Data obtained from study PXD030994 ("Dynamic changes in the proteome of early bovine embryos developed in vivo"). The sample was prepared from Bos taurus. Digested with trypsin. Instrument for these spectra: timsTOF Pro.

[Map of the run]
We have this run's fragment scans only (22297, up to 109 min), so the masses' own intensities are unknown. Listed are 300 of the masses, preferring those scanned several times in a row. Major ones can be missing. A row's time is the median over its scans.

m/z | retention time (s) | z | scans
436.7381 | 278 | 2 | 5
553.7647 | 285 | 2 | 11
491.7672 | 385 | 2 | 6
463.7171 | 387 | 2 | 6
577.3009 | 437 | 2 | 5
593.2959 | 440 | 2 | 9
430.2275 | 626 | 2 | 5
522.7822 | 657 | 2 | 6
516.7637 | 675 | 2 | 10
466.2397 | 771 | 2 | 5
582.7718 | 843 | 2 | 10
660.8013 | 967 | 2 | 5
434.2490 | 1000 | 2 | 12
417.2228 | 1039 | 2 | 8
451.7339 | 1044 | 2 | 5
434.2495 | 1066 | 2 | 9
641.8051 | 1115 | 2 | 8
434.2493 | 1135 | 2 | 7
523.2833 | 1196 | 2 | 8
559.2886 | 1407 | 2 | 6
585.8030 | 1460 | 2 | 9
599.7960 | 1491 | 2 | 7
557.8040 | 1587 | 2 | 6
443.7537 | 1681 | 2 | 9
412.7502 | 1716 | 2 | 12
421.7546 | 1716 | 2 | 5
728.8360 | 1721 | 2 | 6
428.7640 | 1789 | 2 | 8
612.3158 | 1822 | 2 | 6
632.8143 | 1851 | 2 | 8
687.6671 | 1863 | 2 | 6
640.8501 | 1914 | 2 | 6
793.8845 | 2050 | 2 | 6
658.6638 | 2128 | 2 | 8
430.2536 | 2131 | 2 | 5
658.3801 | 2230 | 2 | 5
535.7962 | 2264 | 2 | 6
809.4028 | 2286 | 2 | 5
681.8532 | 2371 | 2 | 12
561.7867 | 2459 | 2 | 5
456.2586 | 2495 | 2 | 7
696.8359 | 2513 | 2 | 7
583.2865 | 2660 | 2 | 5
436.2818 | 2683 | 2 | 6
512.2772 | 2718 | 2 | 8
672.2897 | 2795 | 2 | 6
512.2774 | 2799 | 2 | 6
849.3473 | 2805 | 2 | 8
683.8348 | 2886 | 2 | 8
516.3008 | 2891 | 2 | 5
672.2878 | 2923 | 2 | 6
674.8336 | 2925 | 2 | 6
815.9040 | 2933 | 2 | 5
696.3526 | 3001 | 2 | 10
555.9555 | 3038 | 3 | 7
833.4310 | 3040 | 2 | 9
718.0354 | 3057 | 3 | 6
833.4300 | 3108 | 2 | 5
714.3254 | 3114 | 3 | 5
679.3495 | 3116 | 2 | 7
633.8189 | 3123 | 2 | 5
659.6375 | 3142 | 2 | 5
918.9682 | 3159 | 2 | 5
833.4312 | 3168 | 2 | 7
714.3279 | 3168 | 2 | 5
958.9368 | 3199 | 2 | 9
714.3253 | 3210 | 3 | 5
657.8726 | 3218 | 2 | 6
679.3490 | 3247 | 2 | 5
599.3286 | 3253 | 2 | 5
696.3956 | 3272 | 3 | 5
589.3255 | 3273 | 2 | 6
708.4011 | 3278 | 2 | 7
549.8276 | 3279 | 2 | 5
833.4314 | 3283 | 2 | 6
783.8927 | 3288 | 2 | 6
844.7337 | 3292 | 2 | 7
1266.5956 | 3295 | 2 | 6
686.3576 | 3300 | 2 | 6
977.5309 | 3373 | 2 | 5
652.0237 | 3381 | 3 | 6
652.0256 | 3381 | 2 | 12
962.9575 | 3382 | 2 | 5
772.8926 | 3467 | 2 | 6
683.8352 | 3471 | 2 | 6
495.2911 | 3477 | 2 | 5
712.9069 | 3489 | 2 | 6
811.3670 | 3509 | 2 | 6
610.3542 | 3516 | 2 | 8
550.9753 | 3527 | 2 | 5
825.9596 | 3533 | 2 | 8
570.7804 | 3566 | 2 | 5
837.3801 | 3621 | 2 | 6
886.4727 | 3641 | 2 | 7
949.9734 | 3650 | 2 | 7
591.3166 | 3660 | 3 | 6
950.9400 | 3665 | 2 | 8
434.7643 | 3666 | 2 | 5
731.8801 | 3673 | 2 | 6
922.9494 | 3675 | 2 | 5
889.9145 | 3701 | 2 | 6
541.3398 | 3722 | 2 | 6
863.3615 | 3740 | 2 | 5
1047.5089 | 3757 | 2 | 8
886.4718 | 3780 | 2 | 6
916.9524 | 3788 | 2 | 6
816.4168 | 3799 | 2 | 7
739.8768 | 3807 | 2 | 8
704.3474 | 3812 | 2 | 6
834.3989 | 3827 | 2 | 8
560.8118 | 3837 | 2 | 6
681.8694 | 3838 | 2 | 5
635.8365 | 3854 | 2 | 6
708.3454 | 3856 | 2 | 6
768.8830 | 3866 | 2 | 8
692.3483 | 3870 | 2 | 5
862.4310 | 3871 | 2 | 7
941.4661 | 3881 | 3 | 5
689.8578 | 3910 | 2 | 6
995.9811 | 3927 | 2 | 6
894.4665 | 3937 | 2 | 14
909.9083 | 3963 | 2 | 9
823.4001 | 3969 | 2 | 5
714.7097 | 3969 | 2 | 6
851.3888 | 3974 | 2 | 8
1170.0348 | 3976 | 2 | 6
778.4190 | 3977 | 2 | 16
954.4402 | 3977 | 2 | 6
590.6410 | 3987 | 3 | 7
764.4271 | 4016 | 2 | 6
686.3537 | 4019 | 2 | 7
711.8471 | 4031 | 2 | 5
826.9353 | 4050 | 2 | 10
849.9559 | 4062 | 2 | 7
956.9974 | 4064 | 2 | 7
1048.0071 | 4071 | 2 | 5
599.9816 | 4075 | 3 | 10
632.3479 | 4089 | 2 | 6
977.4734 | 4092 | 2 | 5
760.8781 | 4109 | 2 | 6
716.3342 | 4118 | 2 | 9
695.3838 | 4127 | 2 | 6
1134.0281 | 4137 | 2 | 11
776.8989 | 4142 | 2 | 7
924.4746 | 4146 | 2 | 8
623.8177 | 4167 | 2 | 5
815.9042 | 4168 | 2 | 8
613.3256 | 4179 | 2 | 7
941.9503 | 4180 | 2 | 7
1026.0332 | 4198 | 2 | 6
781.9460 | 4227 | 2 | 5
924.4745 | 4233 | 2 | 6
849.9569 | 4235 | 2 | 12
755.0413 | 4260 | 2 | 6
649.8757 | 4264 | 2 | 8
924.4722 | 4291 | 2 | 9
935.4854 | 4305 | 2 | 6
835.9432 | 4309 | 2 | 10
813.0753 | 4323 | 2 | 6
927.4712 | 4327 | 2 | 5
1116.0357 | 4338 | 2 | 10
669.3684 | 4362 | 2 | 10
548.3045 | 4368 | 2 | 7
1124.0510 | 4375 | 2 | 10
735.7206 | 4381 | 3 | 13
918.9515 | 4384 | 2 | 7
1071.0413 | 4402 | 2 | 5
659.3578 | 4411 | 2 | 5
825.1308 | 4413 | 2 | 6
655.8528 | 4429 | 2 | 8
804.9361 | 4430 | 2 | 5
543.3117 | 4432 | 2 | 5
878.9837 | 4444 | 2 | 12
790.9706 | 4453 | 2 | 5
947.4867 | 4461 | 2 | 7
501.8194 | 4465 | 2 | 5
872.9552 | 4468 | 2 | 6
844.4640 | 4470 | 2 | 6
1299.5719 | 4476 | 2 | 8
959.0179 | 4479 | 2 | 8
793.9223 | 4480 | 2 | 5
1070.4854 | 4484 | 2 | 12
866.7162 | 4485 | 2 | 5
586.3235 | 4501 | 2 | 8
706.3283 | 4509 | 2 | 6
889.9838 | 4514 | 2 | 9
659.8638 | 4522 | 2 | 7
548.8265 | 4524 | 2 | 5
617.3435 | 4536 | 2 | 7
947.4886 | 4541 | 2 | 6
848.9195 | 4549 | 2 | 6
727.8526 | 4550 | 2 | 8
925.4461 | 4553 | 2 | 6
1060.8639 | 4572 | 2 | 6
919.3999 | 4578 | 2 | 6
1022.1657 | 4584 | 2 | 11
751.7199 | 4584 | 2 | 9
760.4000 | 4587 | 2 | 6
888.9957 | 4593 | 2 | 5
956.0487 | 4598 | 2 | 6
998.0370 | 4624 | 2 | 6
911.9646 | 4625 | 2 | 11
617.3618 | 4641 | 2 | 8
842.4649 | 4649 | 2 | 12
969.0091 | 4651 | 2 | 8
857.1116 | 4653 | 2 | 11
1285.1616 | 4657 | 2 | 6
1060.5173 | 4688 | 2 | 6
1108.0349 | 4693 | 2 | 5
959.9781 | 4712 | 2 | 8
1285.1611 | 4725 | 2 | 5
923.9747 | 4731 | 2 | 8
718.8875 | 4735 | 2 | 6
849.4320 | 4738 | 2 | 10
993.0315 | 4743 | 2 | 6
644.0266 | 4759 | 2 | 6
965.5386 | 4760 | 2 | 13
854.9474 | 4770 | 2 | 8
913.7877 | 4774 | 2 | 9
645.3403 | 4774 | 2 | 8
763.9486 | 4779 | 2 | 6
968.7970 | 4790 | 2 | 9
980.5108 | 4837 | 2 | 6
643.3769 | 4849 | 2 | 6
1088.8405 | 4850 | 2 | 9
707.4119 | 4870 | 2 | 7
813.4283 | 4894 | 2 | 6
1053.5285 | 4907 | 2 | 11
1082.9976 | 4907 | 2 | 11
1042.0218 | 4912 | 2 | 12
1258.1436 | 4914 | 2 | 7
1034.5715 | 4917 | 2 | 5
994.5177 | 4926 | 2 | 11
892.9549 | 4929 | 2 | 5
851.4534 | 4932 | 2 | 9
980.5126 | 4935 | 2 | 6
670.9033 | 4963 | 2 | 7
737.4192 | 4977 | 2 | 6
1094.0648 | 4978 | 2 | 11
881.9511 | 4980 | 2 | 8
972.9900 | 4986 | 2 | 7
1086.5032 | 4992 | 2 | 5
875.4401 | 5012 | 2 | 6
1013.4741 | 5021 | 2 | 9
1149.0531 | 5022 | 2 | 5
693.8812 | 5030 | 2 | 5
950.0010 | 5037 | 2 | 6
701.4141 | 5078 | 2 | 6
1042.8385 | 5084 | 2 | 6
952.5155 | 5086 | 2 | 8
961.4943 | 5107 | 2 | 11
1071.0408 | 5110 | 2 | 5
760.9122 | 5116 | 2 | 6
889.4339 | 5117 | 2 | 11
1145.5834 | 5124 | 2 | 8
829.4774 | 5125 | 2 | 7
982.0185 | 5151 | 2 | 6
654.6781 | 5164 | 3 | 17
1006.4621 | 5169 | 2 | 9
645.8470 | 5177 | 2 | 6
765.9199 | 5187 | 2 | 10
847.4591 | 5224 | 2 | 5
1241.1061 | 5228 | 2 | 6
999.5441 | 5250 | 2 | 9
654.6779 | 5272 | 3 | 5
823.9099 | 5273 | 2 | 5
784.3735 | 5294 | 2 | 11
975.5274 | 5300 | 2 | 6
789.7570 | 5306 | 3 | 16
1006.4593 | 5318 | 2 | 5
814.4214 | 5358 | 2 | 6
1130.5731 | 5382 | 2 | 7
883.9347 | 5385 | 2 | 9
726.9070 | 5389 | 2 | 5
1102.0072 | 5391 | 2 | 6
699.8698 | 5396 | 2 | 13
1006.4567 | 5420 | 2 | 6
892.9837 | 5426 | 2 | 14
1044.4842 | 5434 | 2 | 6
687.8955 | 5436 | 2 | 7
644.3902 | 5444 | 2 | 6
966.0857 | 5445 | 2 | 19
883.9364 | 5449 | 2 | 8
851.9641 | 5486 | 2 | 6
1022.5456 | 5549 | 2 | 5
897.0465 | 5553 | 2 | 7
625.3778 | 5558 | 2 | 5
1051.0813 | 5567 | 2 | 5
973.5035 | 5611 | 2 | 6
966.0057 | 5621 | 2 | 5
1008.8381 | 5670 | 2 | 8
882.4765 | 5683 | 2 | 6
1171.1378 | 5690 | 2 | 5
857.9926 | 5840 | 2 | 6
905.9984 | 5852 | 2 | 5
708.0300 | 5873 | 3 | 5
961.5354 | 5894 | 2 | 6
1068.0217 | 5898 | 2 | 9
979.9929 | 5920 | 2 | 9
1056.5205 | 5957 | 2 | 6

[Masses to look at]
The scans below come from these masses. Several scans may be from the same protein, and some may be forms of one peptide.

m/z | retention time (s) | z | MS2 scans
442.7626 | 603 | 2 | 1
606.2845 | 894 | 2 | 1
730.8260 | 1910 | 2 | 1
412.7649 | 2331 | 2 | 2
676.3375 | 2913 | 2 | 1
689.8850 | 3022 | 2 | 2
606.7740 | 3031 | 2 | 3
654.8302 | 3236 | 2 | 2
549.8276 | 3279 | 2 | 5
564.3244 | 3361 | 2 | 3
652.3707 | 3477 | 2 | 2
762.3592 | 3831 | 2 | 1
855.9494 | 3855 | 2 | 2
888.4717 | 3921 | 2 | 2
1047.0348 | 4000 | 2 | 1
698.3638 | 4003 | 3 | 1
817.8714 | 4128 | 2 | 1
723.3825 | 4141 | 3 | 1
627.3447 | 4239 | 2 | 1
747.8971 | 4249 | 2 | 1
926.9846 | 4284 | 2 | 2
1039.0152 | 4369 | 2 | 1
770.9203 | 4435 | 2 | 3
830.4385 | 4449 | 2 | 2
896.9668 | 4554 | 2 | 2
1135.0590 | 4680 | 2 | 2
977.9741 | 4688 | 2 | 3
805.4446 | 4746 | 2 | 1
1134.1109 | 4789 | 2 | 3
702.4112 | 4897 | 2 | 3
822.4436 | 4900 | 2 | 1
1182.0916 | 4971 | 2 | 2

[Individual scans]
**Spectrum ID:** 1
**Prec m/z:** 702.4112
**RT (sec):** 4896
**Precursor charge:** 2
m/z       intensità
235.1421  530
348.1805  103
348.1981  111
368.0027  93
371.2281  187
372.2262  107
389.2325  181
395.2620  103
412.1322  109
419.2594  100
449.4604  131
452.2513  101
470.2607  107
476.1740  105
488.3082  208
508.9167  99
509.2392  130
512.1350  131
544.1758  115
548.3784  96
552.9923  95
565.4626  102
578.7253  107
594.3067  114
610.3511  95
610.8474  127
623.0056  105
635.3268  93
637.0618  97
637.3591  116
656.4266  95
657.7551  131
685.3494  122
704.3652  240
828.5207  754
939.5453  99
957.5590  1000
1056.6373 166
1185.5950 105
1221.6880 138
Peak assignments: y3 389.2325; y4 488.3082; y7 828.5207; y8 957.5590; y9 1056.6373; y10^2+ 610.3511; b3 348.1981; b6 704.3652; y3-H2O 371.2281; y8-H2O 939.5453; y11-NH3^2+ 637.3591; int VEQL 470.2607; y10^2+ iso1 610.8474
Putative IDs:
1) LAYVEQLVVELK - 99%
From: Golgin B1 (GOLGB1, A0AAA9SMB5)

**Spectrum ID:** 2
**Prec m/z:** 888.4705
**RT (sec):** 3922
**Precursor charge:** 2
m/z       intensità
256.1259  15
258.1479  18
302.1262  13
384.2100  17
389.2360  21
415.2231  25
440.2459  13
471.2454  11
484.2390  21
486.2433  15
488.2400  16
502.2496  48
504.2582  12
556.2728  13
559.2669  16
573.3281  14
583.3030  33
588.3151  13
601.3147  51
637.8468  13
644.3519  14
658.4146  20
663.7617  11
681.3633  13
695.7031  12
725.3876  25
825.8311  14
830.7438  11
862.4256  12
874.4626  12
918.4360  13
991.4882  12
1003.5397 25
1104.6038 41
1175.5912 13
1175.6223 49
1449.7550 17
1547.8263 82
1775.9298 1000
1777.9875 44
Peak assignments: y3 389.2360; y5 658.4146; y8 1003.5397; y9 1104.6038; y10 1175.6223; y10^2+ 588.3151; y11^2+ 637.8468; y12^2+ 681.3633; y14 1547.8263; b4 415.2231; b5 502.2496; b6 601.3147; b5-H2O 484.2390; b6-H2O 583.3030; precursor 1775.9298
Putative IDs:
1) LDVSSVATDTERLELK - 99%
From: Lipopolysaccharide-responsive and beige-like anchor protein (LRBA, A0A3Q1MGD3)

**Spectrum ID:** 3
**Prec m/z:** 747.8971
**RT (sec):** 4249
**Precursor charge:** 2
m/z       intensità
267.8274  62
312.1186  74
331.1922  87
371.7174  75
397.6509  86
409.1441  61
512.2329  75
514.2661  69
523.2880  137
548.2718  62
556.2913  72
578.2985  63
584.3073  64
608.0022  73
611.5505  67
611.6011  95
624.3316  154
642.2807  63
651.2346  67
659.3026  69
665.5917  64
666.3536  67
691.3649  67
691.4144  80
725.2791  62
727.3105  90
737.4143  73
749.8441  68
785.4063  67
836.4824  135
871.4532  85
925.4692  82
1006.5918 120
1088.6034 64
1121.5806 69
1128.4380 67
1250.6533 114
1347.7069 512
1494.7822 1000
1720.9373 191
Peak assignments: y4 523.2880; y5 624.3316; y6 737.4143; y7 836.4824; y9 1006.5918; y11 1250.6533; y12 1347.7069; b6 659.3026; b8 871.4532; precursor 1494.7822; int PEDGI 512.2329
Putative IDs:
1) FPEDGIVITQTFK - 99%
From: Membrane-bound transcription factor site-1 protease (MBTPS1, Q08E55)

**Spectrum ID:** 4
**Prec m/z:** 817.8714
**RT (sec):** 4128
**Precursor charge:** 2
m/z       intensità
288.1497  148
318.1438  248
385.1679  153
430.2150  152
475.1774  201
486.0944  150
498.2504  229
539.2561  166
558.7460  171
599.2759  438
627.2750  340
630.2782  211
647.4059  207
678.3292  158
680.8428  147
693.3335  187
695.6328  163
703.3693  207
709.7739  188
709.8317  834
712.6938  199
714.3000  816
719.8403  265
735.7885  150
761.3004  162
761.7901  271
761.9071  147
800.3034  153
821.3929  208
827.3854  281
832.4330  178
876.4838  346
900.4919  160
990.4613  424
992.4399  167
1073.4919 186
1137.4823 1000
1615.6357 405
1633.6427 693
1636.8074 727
Peak assignments: y5 599.2759; y6 714.3000; y7 827.3854; y9 1137.4823; y12^2+ 709.8317; b5 498.2504; y9-CH4SO 1073.4919; b6-H2O 627.2750
Putative IDs:
1) ESPLAM(ox)YIDSYSSR - 90%
From: NADH dehydrogenase [ubiquinone] 1 alpha subcomplex assembly factor 3 (NDUFAF3, Q2HJI2)

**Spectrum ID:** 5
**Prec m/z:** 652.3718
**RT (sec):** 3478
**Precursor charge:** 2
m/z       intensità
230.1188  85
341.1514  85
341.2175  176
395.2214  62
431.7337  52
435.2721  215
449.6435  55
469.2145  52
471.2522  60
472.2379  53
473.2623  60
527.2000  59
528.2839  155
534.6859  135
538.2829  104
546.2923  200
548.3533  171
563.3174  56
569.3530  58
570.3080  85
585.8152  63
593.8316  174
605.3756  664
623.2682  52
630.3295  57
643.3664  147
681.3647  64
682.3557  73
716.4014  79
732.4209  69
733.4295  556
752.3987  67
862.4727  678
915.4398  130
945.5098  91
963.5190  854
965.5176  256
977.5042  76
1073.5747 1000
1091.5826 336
Peak assignments: y3 435.2721; y4 548.3533; y5 605.3756; y6 733.4295; y7 862.4727; y8 963.5190; y9 1091.5826; y9^2+ 546.2923; b3 341.2175; y6-NH3 716.4014; y8-H2O 945.5098; y8-H2O^2+ 473.2623; y9-H2O 1073.5747; y10-H2O^2+ 593.8316; b6-H2O 681.3647; b9-NH3 965.5176; precursor-H2O^2+ 643.3664; int LQTE 472.2379
Putative IDs:
1) VLQTEQGLLFR - 99%
From: Semaphorin 3G (SEMA3G, G3MYK9)

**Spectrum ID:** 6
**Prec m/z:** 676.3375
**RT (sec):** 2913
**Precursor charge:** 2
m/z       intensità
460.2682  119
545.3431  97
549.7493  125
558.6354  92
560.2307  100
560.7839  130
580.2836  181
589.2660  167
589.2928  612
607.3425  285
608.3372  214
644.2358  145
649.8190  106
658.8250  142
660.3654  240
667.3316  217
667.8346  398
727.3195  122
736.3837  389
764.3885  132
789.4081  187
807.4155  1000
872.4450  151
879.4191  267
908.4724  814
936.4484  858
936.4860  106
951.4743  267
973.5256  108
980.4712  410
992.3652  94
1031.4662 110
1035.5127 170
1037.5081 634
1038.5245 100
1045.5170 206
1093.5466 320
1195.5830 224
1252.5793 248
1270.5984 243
Peak assignments: y4 460.2682; y5 607.3425; y6 736.3837; y7 807.4155; y8 908.4724; y9 1037.5081; y11 1195.5830; y7-H2O 789.4081; y10-H2O^2+ 560.7839; y11-H2O^2+ 589.2928; b8-H2O 727.3195; precursor-H2O^2+ 667.3316; precursor-NH3^2+ 667.8346
Putative IDs:
1) GVGTETAEFAELK - 99%
From: CAP-Gly domain containing linker protein 1 (CLIP1, A0A3Q1MMB2)
Probable co-eluting peptide: SNNVEM(ox)DWVLK [z=2] - y4 545.3431; y5 660.3654; y7 936.4484; y8 1035.5127

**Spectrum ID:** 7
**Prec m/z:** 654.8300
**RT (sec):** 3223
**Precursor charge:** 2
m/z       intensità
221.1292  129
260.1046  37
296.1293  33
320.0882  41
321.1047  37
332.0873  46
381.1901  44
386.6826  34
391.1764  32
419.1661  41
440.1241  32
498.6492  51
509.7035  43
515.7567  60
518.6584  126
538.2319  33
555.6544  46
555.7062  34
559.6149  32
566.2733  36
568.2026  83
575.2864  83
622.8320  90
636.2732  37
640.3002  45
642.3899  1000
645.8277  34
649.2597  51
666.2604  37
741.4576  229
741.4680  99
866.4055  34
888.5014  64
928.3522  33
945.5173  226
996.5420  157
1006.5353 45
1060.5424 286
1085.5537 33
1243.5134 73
Peak assignments: y6 642.3899; y7 741.4576; y8 888.5014; y9 945.5173; y10 1060.5424; b5 568.2026; y10-CH4SO 996.5420; b6-H2O 649.2597; a2 221.1292; precursor-CH4SO^2+ 622.8320; precursor-H2O^2+ 645.8277; int DGM(ox) 320.0882
Putative IDs:
1) TFDGM(ox)VPISGIR - 90%
From: Low-density lipoprotein receptor-related protein 2 (LRP2, F1N6H1)

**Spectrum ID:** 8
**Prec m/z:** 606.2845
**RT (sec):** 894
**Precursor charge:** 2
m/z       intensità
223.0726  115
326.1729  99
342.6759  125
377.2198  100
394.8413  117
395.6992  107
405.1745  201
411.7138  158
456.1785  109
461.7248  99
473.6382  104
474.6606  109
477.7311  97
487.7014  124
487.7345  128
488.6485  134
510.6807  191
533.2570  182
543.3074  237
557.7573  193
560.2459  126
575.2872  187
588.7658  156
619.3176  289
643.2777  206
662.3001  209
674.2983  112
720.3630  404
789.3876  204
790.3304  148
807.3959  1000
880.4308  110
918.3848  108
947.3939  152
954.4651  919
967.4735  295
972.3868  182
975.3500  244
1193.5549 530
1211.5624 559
Peak assignments: y5 619.3176; y6 720.3630; y7 807.3959; y8 954.4651; y8^2+ 477.7311; b3 405.1745; b8 918.3848; y3-H2O 377.2198; y7-H2O 789.3876; y9-NH3^2+ 533.2570; precursor 1211.5624
Putative IDs:
1) EQFSTSHTFK - 99%
From: E3 SUMO-protein ligase RanBP2 (RANBP2, A0A3Q1LLS4)

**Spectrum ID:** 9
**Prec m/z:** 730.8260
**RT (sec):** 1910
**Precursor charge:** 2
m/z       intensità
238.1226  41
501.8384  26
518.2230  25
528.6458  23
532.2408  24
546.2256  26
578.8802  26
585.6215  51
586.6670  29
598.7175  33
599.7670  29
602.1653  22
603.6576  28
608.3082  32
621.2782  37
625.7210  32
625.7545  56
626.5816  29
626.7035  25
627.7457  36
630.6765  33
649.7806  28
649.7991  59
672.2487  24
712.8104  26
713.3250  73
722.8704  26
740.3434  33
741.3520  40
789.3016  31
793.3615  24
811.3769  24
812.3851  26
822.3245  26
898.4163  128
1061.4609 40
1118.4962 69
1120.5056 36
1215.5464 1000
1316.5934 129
Peak assignments: y6 740.3434; y7 811.3769; y8 898.4163; y9 1061.4609; y10 1118.4962; y11 1215.5464; y12 1316.5934; y5-H2O 621.2782; y7-H2O 793.3615; y11-NH3^2+ 599.7670; y12-H2O^2+ 649.7991
Putative IDs:
1) GSTPGYSATEDTFK - 99%
From: Low-density lipoprotein receptor-related protein 2 (LRP2, F1N6H1)

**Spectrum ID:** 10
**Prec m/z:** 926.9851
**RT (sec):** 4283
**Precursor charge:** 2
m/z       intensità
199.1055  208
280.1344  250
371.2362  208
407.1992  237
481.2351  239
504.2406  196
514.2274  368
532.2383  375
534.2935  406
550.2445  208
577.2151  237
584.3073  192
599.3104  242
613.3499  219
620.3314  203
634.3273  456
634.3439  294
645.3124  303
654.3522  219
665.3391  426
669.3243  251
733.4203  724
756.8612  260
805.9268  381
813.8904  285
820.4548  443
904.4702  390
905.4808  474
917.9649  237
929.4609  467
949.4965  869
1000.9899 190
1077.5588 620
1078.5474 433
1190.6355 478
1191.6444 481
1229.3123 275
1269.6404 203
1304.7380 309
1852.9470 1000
Peak assignments: y6 733.4203; y7 820.4548; y8 949.4965; y9 1077.5588; y10 1190.6355; y14^2+ 805.9268; b5 550.2445; b8 904.4702; b5-H2O 532.2383; b6-H2O 645.3124; precursor-H2O^2+ 917.9649; y10 iso1 1191.6444
Putative IDs:
1) ELYGSILQESPQVVYK - 90%
From: Phosphatidate cytidylyltransferase, mitochondrial (TAMM41, Q32L81)

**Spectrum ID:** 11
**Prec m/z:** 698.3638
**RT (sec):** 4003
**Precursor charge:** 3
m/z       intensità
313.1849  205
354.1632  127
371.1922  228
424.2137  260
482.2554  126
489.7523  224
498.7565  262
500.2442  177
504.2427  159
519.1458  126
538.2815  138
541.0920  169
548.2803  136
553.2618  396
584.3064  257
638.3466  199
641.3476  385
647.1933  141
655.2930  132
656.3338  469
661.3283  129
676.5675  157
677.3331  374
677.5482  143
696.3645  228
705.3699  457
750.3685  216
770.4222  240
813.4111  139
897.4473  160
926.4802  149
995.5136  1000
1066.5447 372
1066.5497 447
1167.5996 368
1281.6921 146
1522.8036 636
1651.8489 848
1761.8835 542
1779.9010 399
Peak assignments: y6 656.3338; y9 995.5136; y10 1066.5497; y11 1167.5996; y11^2+ 584.3064; y13^2+ 705.3699; y14 1522.8036; y15 1651.8489; y16 1779.9010; b8 926.4802; y9-NH3^2+ 489.7523; y13-H2O^2+ 696.3645; y16-H2O 1761.8835; b4-H2O 424.2137; b5-H2O 553.2618; int ALQ 313.1849; int LQE 371.1922; int PELHA 548.2803
Putative IDs:
1) EALQELELTAPELHAEATK - 99%
From: Large ribosomal subunit protein mL40 (MRPL40, A0AAA9SEM5)

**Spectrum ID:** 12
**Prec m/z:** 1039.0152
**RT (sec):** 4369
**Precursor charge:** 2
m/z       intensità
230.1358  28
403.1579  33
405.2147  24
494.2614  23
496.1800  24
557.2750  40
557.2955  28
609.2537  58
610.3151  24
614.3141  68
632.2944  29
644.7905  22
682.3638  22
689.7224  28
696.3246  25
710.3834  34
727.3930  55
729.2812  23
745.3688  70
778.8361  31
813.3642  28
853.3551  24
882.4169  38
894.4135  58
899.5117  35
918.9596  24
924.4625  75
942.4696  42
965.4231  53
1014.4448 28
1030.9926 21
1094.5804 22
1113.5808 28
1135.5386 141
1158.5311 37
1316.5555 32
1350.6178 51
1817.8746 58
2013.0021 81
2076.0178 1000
Peak assignments: y5 609.2537; y8 965.4231; y10 1135.5386; y11^2+ 632.2944; y12 1350.6178; y16^2+ 882.4169; b5 557.2955; b7 727.3930; b9 942.4696; b6-H2O 610.3151; b7-NH3 710.3834; b9-H2O 924.4625; b11-H2O 1094.5804
Putative IDs:
1) LSLQDAVSQGLIDQDM(ox)ATR - 90%
From: Desmoplakin (DSP, E1BKT9)

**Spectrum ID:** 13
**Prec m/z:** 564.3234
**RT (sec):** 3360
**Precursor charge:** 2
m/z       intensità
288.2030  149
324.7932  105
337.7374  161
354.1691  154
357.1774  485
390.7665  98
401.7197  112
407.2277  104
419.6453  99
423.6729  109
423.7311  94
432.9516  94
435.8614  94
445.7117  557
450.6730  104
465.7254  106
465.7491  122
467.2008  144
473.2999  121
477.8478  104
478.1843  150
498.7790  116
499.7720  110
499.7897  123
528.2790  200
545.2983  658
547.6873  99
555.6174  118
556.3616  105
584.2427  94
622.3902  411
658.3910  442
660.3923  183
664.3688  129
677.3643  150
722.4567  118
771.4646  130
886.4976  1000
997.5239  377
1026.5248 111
Peak assignments: y2 288.2030; y4 545.2983; y5 658.3910; y6 771.4646; y7 886.4976; b3 357.1774; y4-NH3 528.2790; y8-NH3 997.5239; y8-H2O^2+ 498.7790
Putative IDs:
1) LQDLIQEIR - 99%
From: AP-1 complex subunit gamma (AP1G2, F6QYT8)

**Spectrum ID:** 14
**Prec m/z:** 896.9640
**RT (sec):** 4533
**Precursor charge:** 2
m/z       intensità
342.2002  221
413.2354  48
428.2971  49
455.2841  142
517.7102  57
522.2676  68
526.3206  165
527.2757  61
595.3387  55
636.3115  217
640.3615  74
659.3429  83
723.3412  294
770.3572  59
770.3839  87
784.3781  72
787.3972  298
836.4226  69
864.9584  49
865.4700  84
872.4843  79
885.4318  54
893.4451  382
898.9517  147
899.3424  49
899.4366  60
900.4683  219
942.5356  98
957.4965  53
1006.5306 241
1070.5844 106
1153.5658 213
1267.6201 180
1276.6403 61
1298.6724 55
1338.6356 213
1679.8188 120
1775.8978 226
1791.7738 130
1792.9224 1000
Peak assignments: y4 522.2676; y5 636.3115; y6 723.3412; y7 836.4226; y8 893.4451; y9 1006.5306; y10 1153.5658; y11 1267.6201; y12 1338.6356; y15 1679.8188; b3 342.2002; b4 455.2841; b5 526.3206; b6 640.3615; b7 787.3972; b9 957.4965; b10 1070.5844; y6-CH4SO 659.3429; y9-CH4SO 942.5356; precursor-CH4SO^2+ 864.9584; precursor 1792.9224; int LDIA 413.2354
Putative IDs:
1) ILDIANM(ox)LGLSNTVM(ox)R - 99%
From: Golgi SNAP receptor complex member 2 (GOSR2, F1N652)

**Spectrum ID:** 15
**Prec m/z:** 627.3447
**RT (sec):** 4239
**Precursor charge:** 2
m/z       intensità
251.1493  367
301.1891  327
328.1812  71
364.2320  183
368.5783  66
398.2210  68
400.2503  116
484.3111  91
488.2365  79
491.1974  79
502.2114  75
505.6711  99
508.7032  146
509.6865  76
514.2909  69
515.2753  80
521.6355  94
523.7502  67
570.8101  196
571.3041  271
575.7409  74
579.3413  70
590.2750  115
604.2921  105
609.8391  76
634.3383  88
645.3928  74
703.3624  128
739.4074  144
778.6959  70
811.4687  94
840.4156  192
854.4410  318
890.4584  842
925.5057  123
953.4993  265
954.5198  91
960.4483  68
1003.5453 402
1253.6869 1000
Peak assignments: y3 301.1891; y4 400.2503; y5 515.2753; y8 890.4584; y9 1003.5453; y10^2+ 570.8101; b2 251.1493; b3 364.2320; b6 739.4074; b7 854.4410; b8 953.4993; a8 925.5057; precursor 1253.6869
Putative IDs:
1) LHLFDIDVPGK - 99%
From: Omega-amidase NIT2 (NIT2, Q2T9R6)

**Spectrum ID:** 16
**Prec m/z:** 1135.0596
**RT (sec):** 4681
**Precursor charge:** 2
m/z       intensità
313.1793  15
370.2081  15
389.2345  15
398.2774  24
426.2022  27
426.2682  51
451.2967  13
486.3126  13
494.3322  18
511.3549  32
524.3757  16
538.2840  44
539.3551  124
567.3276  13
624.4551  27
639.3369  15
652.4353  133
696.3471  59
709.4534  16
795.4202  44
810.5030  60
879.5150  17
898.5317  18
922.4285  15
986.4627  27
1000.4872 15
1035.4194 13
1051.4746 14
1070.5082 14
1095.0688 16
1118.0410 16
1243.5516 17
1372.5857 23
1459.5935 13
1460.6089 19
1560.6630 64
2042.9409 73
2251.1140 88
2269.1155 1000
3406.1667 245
Peak assignments: y4 538.2840; y5 639.3369; y6 696.3471; y7 795.4202; y11 1243.5516; y12 1372.5857; y14 1560.6630; y17^2+ 922.4285; y18^2+ 986.4627; y19 2042.9409; b4 426.2682; b5 539.3551; b6 652.4353; b7 709.4534; b8 810.5030; a5 511.3549; precursor 2269.1155
Putative IDs:
1) LLAQLLGTSEEDGM(ox)VGTLYDK - 99%
From: MYG1 exonuclease (MYG1, Q58DG1)

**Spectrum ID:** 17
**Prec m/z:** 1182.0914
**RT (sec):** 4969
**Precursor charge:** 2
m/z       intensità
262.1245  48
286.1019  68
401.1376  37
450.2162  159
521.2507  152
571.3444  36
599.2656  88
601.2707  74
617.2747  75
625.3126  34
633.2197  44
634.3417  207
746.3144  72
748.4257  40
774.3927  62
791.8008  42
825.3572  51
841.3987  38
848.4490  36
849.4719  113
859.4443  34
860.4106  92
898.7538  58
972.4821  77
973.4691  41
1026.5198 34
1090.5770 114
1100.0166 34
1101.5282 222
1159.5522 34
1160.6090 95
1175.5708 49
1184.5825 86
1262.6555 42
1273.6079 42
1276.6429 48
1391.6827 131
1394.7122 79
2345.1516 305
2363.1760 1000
Peak assignments: y4 450.2162; y5 521.2507; y6 634.3417; y10 1090.5770; y12 1262.6555; y13 1391.6827; b6 617.2747; b7 746.3144; b9 972.4821; b10 1101.5282; b12 1273.6079; y18-NH3^2+ 973.4691; b6-H2O 599.2656; b8-H2O 841.3987; b11-H2O 1184.5825; precursor 2363.1760
Putative IDs:
1) ALESSEELLETANQTLLATDSK - 90%
From: Fibronectin type III and SPRY domain-containing protein 1 (FSD1, Q05B84)

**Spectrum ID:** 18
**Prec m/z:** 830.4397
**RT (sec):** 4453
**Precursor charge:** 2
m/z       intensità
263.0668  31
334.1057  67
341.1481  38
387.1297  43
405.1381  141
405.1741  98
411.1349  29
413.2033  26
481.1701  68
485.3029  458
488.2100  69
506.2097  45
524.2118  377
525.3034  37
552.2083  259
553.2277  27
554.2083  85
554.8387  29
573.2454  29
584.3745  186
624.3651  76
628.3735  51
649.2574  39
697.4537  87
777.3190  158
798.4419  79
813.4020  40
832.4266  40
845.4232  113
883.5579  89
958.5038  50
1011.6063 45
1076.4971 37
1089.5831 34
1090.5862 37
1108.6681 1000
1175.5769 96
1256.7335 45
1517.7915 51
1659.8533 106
Peak assignments: y4 485.3029; y5 584.3745; y6 697.4537; y8 883.5579; y10 1011.6063; y11 1108.6681; y11^2+ 554.8387; y12^2+ 628.3735; y14 1517.7915; b4 405.1381; b5 552.2083; b6 649.2574; b8 777.3190; b11 1076.4971; b12 1175.5769; b4-H2O 387.1297; b5-CH4SO 488.2100; a5 524.2118; precursor-CH4SO^2+ 798.4419; int M(ox)D 263.0668; int AM(ox)D 334.1057; int AM(ox)DF 481.1701; int PGASVI 525.3034
Putative IDs:
1) AAM(ox)DFPGASVIVPQLK - 99%
From: Aminomethyltransferase, mitochondrial (AMT, P25285)

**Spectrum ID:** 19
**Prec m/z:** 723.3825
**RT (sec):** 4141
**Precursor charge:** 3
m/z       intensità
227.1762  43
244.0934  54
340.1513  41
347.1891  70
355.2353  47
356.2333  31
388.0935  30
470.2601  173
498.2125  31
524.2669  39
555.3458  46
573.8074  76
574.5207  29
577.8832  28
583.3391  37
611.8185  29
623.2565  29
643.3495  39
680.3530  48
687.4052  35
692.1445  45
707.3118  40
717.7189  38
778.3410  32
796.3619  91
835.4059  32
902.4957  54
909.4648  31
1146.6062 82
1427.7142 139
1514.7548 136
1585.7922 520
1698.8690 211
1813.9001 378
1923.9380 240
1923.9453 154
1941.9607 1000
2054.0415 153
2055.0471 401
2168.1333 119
Peak assignments: y3 347.1891; y6 687.4052; y8 902.4957; y10 1146.6062; y10^2+ 573.8074; y13 1427.7142; y14 1514.7548; y15 1585.7922; y16 1698.8690; y17 1813.9001; y18 1941.9607; y19 2055.0471; b2 227.1762; b3 355.2353; b4 470.2601; b5 583.3391; y18-H2O 1923.9453; a5 555.3458; precursor-NH3^3+ 717.7189; precursor 2168.1333; int QD 244.0934
Putative IDs:
1) ILQDIASGSHPFSQVLQEAK - 99%
From: NADH-ubiquinone oxidoreductase 75 kDa subunit, mitochondrial (NDUFS1, P15690)

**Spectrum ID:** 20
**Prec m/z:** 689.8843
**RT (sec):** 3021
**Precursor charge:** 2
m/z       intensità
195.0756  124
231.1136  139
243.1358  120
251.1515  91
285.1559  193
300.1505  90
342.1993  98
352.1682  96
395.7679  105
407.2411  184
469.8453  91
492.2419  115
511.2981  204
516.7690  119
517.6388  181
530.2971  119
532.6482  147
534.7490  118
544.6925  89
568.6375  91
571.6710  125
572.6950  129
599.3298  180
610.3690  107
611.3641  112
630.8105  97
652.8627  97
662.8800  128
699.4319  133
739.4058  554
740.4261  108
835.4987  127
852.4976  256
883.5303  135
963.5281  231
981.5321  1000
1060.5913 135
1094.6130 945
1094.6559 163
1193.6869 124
Peak assignments: y4 511.2981; y5 610.3690; y6 739.4058; y7 852.4976; y8 981.5321; y9 1094.6130; y10 1193.6869; b3 285.1559; y8-H2O 963.5281; y11-NH3^2+ 652.8627; int LE 243.1358; int LH 251.1515; int VLE 342.1993
Putative IDs:
1) GQVLELEVNLHK - 99%
From: Golgin B1 (GOLGB1, A0AAA9SMB5)

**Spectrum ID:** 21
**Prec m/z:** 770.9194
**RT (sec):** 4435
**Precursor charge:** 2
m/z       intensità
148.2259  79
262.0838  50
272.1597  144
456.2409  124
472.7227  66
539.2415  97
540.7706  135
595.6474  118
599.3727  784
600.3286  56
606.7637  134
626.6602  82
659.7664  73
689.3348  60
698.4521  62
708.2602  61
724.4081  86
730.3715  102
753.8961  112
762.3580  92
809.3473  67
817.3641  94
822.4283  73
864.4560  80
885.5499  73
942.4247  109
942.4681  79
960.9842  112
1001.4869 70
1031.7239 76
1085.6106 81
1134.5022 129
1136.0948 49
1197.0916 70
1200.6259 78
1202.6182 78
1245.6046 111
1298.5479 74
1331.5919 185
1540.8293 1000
Peak assignments: y5 599.3727; y6 698.4521; y9 1085.6106; y10 1200.6259; b4 456.2409; b8 942.4681; precursor 1540.8293
Putative IDs:
1) NLLDSYHVPELIK - 90%
From: Leucine-rich PPR motif-containing protein, mitochondrial (LRPPRC, A0AAA9SR44)

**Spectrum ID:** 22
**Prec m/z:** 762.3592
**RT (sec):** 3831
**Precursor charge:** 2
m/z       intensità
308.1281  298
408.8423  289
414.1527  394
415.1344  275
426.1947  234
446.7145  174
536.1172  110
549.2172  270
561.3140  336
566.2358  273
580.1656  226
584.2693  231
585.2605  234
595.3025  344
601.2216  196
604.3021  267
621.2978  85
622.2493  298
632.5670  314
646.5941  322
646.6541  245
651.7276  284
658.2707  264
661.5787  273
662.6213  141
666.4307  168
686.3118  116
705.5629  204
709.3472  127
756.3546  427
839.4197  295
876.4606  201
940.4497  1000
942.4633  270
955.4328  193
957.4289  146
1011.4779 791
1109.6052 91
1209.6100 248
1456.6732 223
Peak assignments: y5 621.2978; y7 839.4197; y8 940.4497; y9 1011.4779; y11^2+ 604.3021; b4 414.1527; b6 584.2693; b8 756.3546; y11-H2O^2+ 595.3025; b10-NH3 957.4289; int NDPV 426.1947
Putative IDs:
1) SNDPVATAFADM(ox)LR - 90%
From: Tropomodulin 3 (TMOD3, A0AAA9RRS3)

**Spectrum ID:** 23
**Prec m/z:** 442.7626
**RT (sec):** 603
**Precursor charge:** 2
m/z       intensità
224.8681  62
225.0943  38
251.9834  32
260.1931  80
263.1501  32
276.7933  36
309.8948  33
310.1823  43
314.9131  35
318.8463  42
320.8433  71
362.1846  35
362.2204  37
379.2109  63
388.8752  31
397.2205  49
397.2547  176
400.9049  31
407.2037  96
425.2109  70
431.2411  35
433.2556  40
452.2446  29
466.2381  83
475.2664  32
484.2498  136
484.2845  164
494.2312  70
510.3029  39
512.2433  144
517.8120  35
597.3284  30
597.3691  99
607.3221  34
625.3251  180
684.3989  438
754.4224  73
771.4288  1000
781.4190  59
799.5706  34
Peak assignments: y2 260.1931; y3 397.2547; y4 484.2845; y5 597.3691; y6 684.3989; y7 771.4288; b6 625.3251; b6-H2O 607.3221; a6 597.3284; int SH 225.0943; int SLSH 425.2109
Putative IDs:
1) LSSLSHLK - 99%
From: Low-density lipoprotein receptor-related protein 2 (LRP2, F1N6H1)

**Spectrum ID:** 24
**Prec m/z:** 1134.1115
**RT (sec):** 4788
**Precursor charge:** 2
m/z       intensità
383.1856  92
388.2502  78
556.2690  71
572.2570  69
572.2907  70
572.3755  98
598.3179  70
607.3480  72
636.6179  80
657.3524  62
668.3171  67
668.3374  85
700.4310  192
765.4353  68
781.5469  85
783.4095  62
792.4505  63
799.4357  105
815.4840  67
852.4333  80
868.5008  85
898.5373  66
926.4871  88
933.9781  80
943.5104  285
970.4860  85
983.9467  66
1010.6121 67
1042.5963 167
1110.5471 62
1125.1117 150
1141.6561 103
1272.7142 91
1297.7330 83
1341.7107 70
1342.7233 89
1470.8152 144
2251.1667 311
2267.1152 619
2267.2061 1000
Peak assignments: y3 388.2502; y5 572.3755; y6 700.4310; y8 943.5104; y9 1042.5963; y10 1141.6561; y12 1341.7107; b5 572.2570; b8 926.4871; y14-NH3^2+ 783.4095; b6-NH3 668.3171; precursor-H2O^2+ 1125.1117; precursor 2267.2061; y12 iso1 1342.7233
Putative IDs:
1) TNQIDLLQAEVVENQAIIQK - 90%
From: Golgin B1 (GOLGB1, A0AAA9SMB5)

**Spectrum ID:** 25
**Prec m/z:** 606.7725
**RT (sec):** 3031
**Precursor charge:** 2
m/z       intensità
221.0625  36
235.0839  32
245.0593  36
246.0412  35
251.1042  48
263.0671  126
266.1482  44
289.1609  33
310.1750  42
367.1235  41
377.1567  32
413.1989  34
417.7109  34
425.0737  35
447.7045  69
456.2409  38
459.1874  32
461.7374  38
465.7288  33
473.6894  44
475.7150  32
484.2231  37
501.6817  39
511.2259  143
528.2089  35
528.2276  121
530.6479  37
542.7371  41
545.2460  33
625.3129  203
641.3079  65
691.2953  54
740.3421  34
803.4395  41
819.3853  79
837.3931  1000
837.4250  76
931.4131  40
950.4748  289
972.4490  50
Peak assignments: y2 310.1750; y5 625.3129; y6 740.3421; y7 837.3931; y8 950.4748; b2 263.0671; y7-H2O 819.3853; b2-H2O 245.0593; int PDLS 413.1989; int PDLSD 528.2276
Putative IDs:
1) DM(ox)IPDLSDYK - 99%
From: Dynamin-like GTPase OPA1, mitochondrial (OPA1, A0A3Q1LJL3)

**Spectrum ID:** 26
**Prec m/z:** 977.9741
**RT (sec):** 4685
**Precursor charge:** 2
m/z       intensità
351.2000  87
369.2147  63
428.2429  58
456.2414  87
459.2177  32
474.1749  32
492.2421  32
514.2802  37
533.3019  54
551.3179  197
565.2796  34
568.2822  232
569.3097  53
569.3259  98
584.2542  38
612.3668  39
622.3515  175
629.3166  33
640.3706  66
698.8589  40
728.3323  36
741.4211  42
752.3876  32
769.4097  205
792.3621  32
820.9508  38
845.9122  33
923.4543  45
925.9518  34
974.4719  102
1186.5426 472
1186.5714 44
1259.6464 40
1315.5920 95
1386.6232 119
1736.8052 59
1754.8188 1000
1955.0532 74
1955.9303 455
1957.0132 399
Peak assignments: y6 728.3323; y8 974.4719; y10 1186.5426; y11 1315.5920; y12 1386.6232; y16 1754.8188; b4 369.2147; b5 456.2414; b6 569.3259; b7 640.3706; b8 769.4097; y16-H2O 1736.8052; y17-NH3^2+ 925.9518; b4-H2O 351.2000; b6-H2O 551.3179; b7-H2O 622.3515
Putative IDs:
1) SLPASLAEPDFVM(ox)TDFAK - 90%
From: Ubiquitin-like modifier-activating enzyme 1 (UBA1, A3KMV5)

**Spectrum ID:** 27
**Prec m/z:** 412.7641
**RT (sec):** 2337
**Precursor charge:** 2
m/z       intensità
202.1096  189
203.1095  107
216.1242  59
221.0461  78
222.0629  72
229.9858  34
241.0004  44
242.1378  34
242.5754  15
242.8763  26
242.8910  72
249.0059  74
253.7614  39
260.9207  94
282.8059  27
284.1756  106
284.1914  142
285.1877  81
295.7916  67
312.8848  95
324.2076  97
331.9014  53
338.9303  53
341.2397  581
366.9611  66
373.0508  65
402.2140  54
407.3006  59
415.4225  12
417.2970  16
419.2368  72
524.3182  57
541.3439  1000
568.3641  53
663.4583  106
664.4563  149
Peak assignments: y5 541.3439; b3 284.1914; y5-NH3 524.3182
Putative IDs:
1) GLLPLPSK - 60%
2) something unlisted - 40%
From: Neurite extension and migration factor (NEXMIF, E1BF32), if the peptide is right

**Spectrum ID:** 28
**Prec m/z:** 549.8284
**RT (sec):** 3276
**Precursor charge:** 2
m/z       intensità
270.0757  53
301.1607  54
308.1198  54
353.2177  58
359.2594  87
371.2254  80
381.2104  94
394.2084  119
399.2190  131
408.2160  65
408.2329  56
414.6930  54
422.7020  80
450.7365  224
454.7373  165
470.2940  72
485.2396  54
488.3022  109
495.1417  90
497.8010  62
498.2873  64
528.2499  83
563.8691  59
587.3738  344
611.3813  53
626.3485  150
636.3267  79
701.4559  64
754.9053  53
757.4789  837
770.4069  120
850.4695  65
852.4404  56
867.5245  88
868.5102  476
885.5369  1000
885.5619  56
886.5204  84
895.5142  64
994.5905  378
Peak assignments: y4 488.3022; y5 587.3738; y7 757.4789; y8 885.5369; y4-H2O 470.2940; y8-H2O 867.5245; y8-NH3 868.5102; int GIVE 399.2190
Putative IDs:
1) NVQGIVEVLK - 99%
From: Leucine-rich PPR motif-containing protein, mitochondrial (LRPPRC, A0AAA9SR44)

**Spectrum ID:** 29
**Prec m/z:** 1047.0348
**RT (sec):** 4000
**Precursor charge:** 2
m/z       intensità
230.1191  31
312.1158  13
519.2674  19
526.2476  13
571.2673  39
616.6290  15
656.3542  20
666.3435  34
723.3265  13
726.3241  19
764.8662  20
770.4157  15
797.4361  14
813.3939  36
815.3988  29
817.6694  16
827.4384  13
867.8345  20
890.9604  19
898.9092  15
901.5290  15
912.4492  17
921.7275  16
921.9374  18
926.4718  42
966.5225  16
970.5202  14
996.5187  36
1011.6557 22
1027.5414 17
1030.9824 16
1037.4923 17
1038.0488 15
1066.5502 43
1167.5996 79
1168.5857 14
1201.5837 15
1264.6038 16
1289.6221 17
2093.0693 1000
Same neutral mass as scan 11, at another charge and at about the same time. Shared peaks include scan 11's b8, y10 and y11.
Peak assignments: y5 519.2674; y10 1066.5502; y11 1167.5996; b5 571.2673; b7 813.3939; b8 926.4718; b9 1027.5414; b6-H2O 666.3435; precursor-H2O^2+ 1038.0488; precursor 2093.0693
Putative IDs:
1) EALQELELTAPELHAEATK - 90%
From: Large ribosomal subunit protein mL40 (MRPL40, A0AAA9SEM5)

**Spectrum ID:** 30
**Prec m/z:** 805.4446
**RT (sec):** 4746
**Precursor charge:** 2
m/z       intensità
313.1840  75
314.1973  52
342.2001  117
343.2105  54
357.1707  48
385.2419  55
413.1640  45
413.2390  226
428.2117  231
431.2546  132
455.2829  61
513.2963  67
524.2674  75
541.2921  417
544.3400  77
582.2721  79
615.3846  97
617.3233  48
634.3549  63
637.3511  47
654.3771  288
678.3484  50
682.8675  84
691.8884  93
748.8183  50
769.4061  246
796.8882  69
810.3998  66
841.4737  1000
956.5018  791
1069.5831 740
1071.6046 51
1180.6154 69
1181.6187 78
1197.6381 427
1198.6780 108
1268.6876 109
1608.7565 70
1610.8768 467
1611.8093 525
Peak assignments: y4 431.2546; y5 544.3400; y6 615.3846; y8 841.4737; y9 956.5018; y10 1069.5831; y11 1197.6381; y12 1268.6876; b3 342.2001; b4 413.2390; b5 541.2921; b6 654.3771; b7 769.4061; y11-NH3 1180.6154; y13-NH3^2+ 682.8675; b5-NH3 524.2674; b6-NH3 637.3511; a4 385.2419; int IAQ 313.1840; int DPEA 413.1640; int DIAQ 428.2117; y11-NH3 iso1 1181.6187
Putative IDs:
1) IDIAQLDPEALGNIK - 99%
From: Borealin (CDCA8, A4IFM5)

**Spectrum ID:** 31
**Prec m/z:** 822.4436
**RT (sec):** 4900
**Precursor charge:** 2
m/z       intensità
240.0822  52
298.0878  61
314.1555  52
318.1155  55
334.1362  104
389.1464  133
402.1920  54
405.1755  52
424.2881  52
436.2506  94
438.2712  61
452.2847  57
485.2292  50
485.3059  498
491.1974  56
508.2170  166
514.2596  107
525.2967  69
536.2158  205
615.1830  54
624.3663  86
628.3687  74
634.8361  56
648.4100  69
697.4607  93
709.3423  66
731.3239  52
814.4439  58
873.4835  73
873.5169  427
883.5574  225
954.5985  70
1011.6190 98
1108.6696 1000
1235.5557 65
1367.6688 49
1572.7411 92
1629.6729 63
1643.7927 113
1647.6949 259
Compared with scan 18, the neutral mass is about 15.99 Da lighter. The peaks in common include scan 18's y4, y6, y8, y10, y11 and y12^2+. Moved by the same mass: that scan's b4 to 389.1464, b5 to 536.2158.
Peak assignments: y4 485.3059; y6 697.4607; y8 883.5574; y9 954.5985; y10 1011.6190; y11 1108.6696; y12^2+ 628.3687; b4 389.1464; b5 536.2158; b14-NH3 1367.6688; a5 508.2170; int IVPQ 438.2712; int MDFP 491.1974
Putative IDs:
1) AAMDFPGASVIVPQLK - 90%
From: Aminomethyltransferase, mitochondrial (AMT, P25285)

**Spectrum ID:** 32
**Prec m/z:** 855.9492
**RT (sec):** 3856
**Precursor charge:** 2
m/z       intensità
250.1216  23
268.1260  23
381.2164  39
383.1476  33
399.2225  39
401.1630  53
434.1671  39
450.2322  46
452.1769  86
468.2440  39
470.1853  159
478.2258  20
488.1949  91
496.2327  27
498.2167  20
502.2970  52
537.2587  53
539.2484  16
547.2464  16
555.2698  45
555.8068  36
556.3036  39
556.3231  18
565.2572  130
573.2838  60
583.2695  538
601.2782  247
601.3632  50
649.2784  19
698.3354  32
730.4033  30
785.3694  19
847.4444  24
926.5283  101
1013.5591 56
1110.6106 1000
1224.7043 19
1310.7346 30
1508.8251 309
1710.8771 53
Peak assignments: y4 502.2970; y5 601.3632; y6 730.4033; y8 926.5283; y9 1013.5591; y10 1110.6106; y10^2+ 555.8068; y12 1310.7346; y14 1508.8251; b4 401.1630; b5 488.1949; b6 601.2782; b7 698.3354; b8 785.3694; b5-H2O 470.1853; b6-H2O 583.2695; a6 573.2838; precursor-NH3^2+ 847.4444; precursor 1710.8771; int PTSL 399.2225; y10^2+ iso1 556.3036
Putative IDs:
1) DSPTSLPSPVEVNLQK - 99%
From: Leucine-rich PPR motif-containing protein, mitochondrial (LRPPRC, A0AAA9SR44)

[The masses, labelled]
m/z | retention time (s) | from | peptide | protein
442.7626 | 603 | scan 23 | LSSLSHLK | LRP2
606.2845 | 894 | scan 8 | EQFSTSHTFK | RANBP2
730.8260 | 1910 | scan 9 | GSTPGYSATEDTFK | LRP2
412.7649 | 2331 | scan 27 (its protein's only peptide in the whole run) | GLLPLPSK (uncertain) | NEXMIF, if the peptide is right (rests on one peptide)
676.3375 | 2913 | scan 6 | GVGTETAEFAELK | CLIP1
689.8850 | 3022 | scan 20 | GQVLELEVNLHK | GOLGB1
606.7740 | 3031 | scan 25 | DM(ox)IPDLSDYK | OPA1
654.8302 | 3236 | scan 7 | TFDGM(ox)VPISGIR | LRP2
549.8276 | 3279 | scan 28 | NVQGIVEVLK | LRPPRC
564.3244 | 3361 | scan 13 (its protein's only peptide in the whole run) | LQDLIQEIR | AP1G2 (rests on one peptide)
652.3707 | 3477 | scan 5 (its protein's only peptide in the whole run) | VLQTEQGLLFR | SEMA3G (rests on one peptide)
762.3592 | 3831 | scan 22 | SNDPVATAFADM(ox)LR | TMOD3
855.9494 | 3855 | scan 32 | DSPTSLPSPVEVNLQK | LRPPRC
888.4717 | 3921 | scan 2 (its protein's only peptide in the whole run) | LDVSSVATDTERLELK | LRBA (rests on one peptide)
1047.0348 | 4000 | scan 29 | EALQELELTAPELHAEATK | MRPL40
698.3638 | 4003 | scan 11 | EALQELELTAPELHAEATK | MRPL40
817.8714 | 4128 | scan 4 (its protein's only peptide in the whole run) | ESPLAM(ox)YIDSYSSR | NDUFAF3 (rests on one peptide)
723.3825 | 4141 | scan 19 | ILQDIASGSHPFSQVLQEAK | NDUFS1
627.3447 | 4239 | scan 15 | LHLFDIDVPGK | NIT2
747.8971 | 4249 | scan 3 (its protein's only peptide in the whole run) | FPEDGIVITQTFK | MBTPS1 (rests on one peptide)
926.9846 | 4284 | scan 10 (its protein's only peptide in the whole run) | ELYGSILQESPQVVYK | TAMM41 (rests on one peptide)
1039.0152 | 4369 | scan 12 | LSLQDAVSQGLIDQDM(ox)ATR | DSP
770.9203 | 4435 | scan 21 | NLLDSYHVPELIK | LRPPRC
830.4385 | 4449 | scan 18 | AAM(ox)DFPGASVIVPQLK | AMT
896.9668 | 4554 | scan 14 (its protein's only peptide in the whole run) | ILDIANM(ox)LGLSNTVM(ox)R | GOSR2 (rests on one peptide)
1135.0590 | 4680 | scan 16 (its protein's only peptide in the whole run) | LLAQLLGTSEEDGM(ox)VGTLYDK | MYG1 (rests on one peptide)
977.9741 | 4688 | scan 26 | SLPASLAEPDFVM(ox)TDFAK | UBA1
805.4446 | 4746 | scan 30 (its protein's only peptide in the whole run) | IDIAQLDPEALGNIK | CDCA8 (rests on one peptide)
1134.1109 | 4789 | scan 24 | TNQIDLLQAEVVENQAIIQK | GOLGB1
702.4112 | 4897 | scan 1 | LAYVEQLVVELK | GOLGB1
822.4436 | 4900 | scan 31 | AAMDFPGASVIVPQLK | AMT
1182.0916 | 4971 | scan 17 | ALESSEELLETANQTLLATDSK | FSD1

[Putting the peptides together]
- Scans 1, 20 and 24: 3 peptides of Golgin B1 (GOLGB1, A0AAA9SMB5). These scans cover residues 53-64, 701-712 and 1115-1134 of its 3273 residues.
- Scans 7, 9 and 23: 3 peptides of Low-density lipoprotein receptor-related protein 2 (LRP2, F1N6H1). These scans cover residues 1764-1775, 4457-4464 and 4624-4637 of its 4649 residues.
- Scans 21, 28 and 32: 3 peptides of Leucine-rich PPR motif-containing protein, mitochondrial (LRPPRC, A0AAA9SR44). These scans cover residues 455-464, 639-651 and 1032-1047 of its 1404 residues.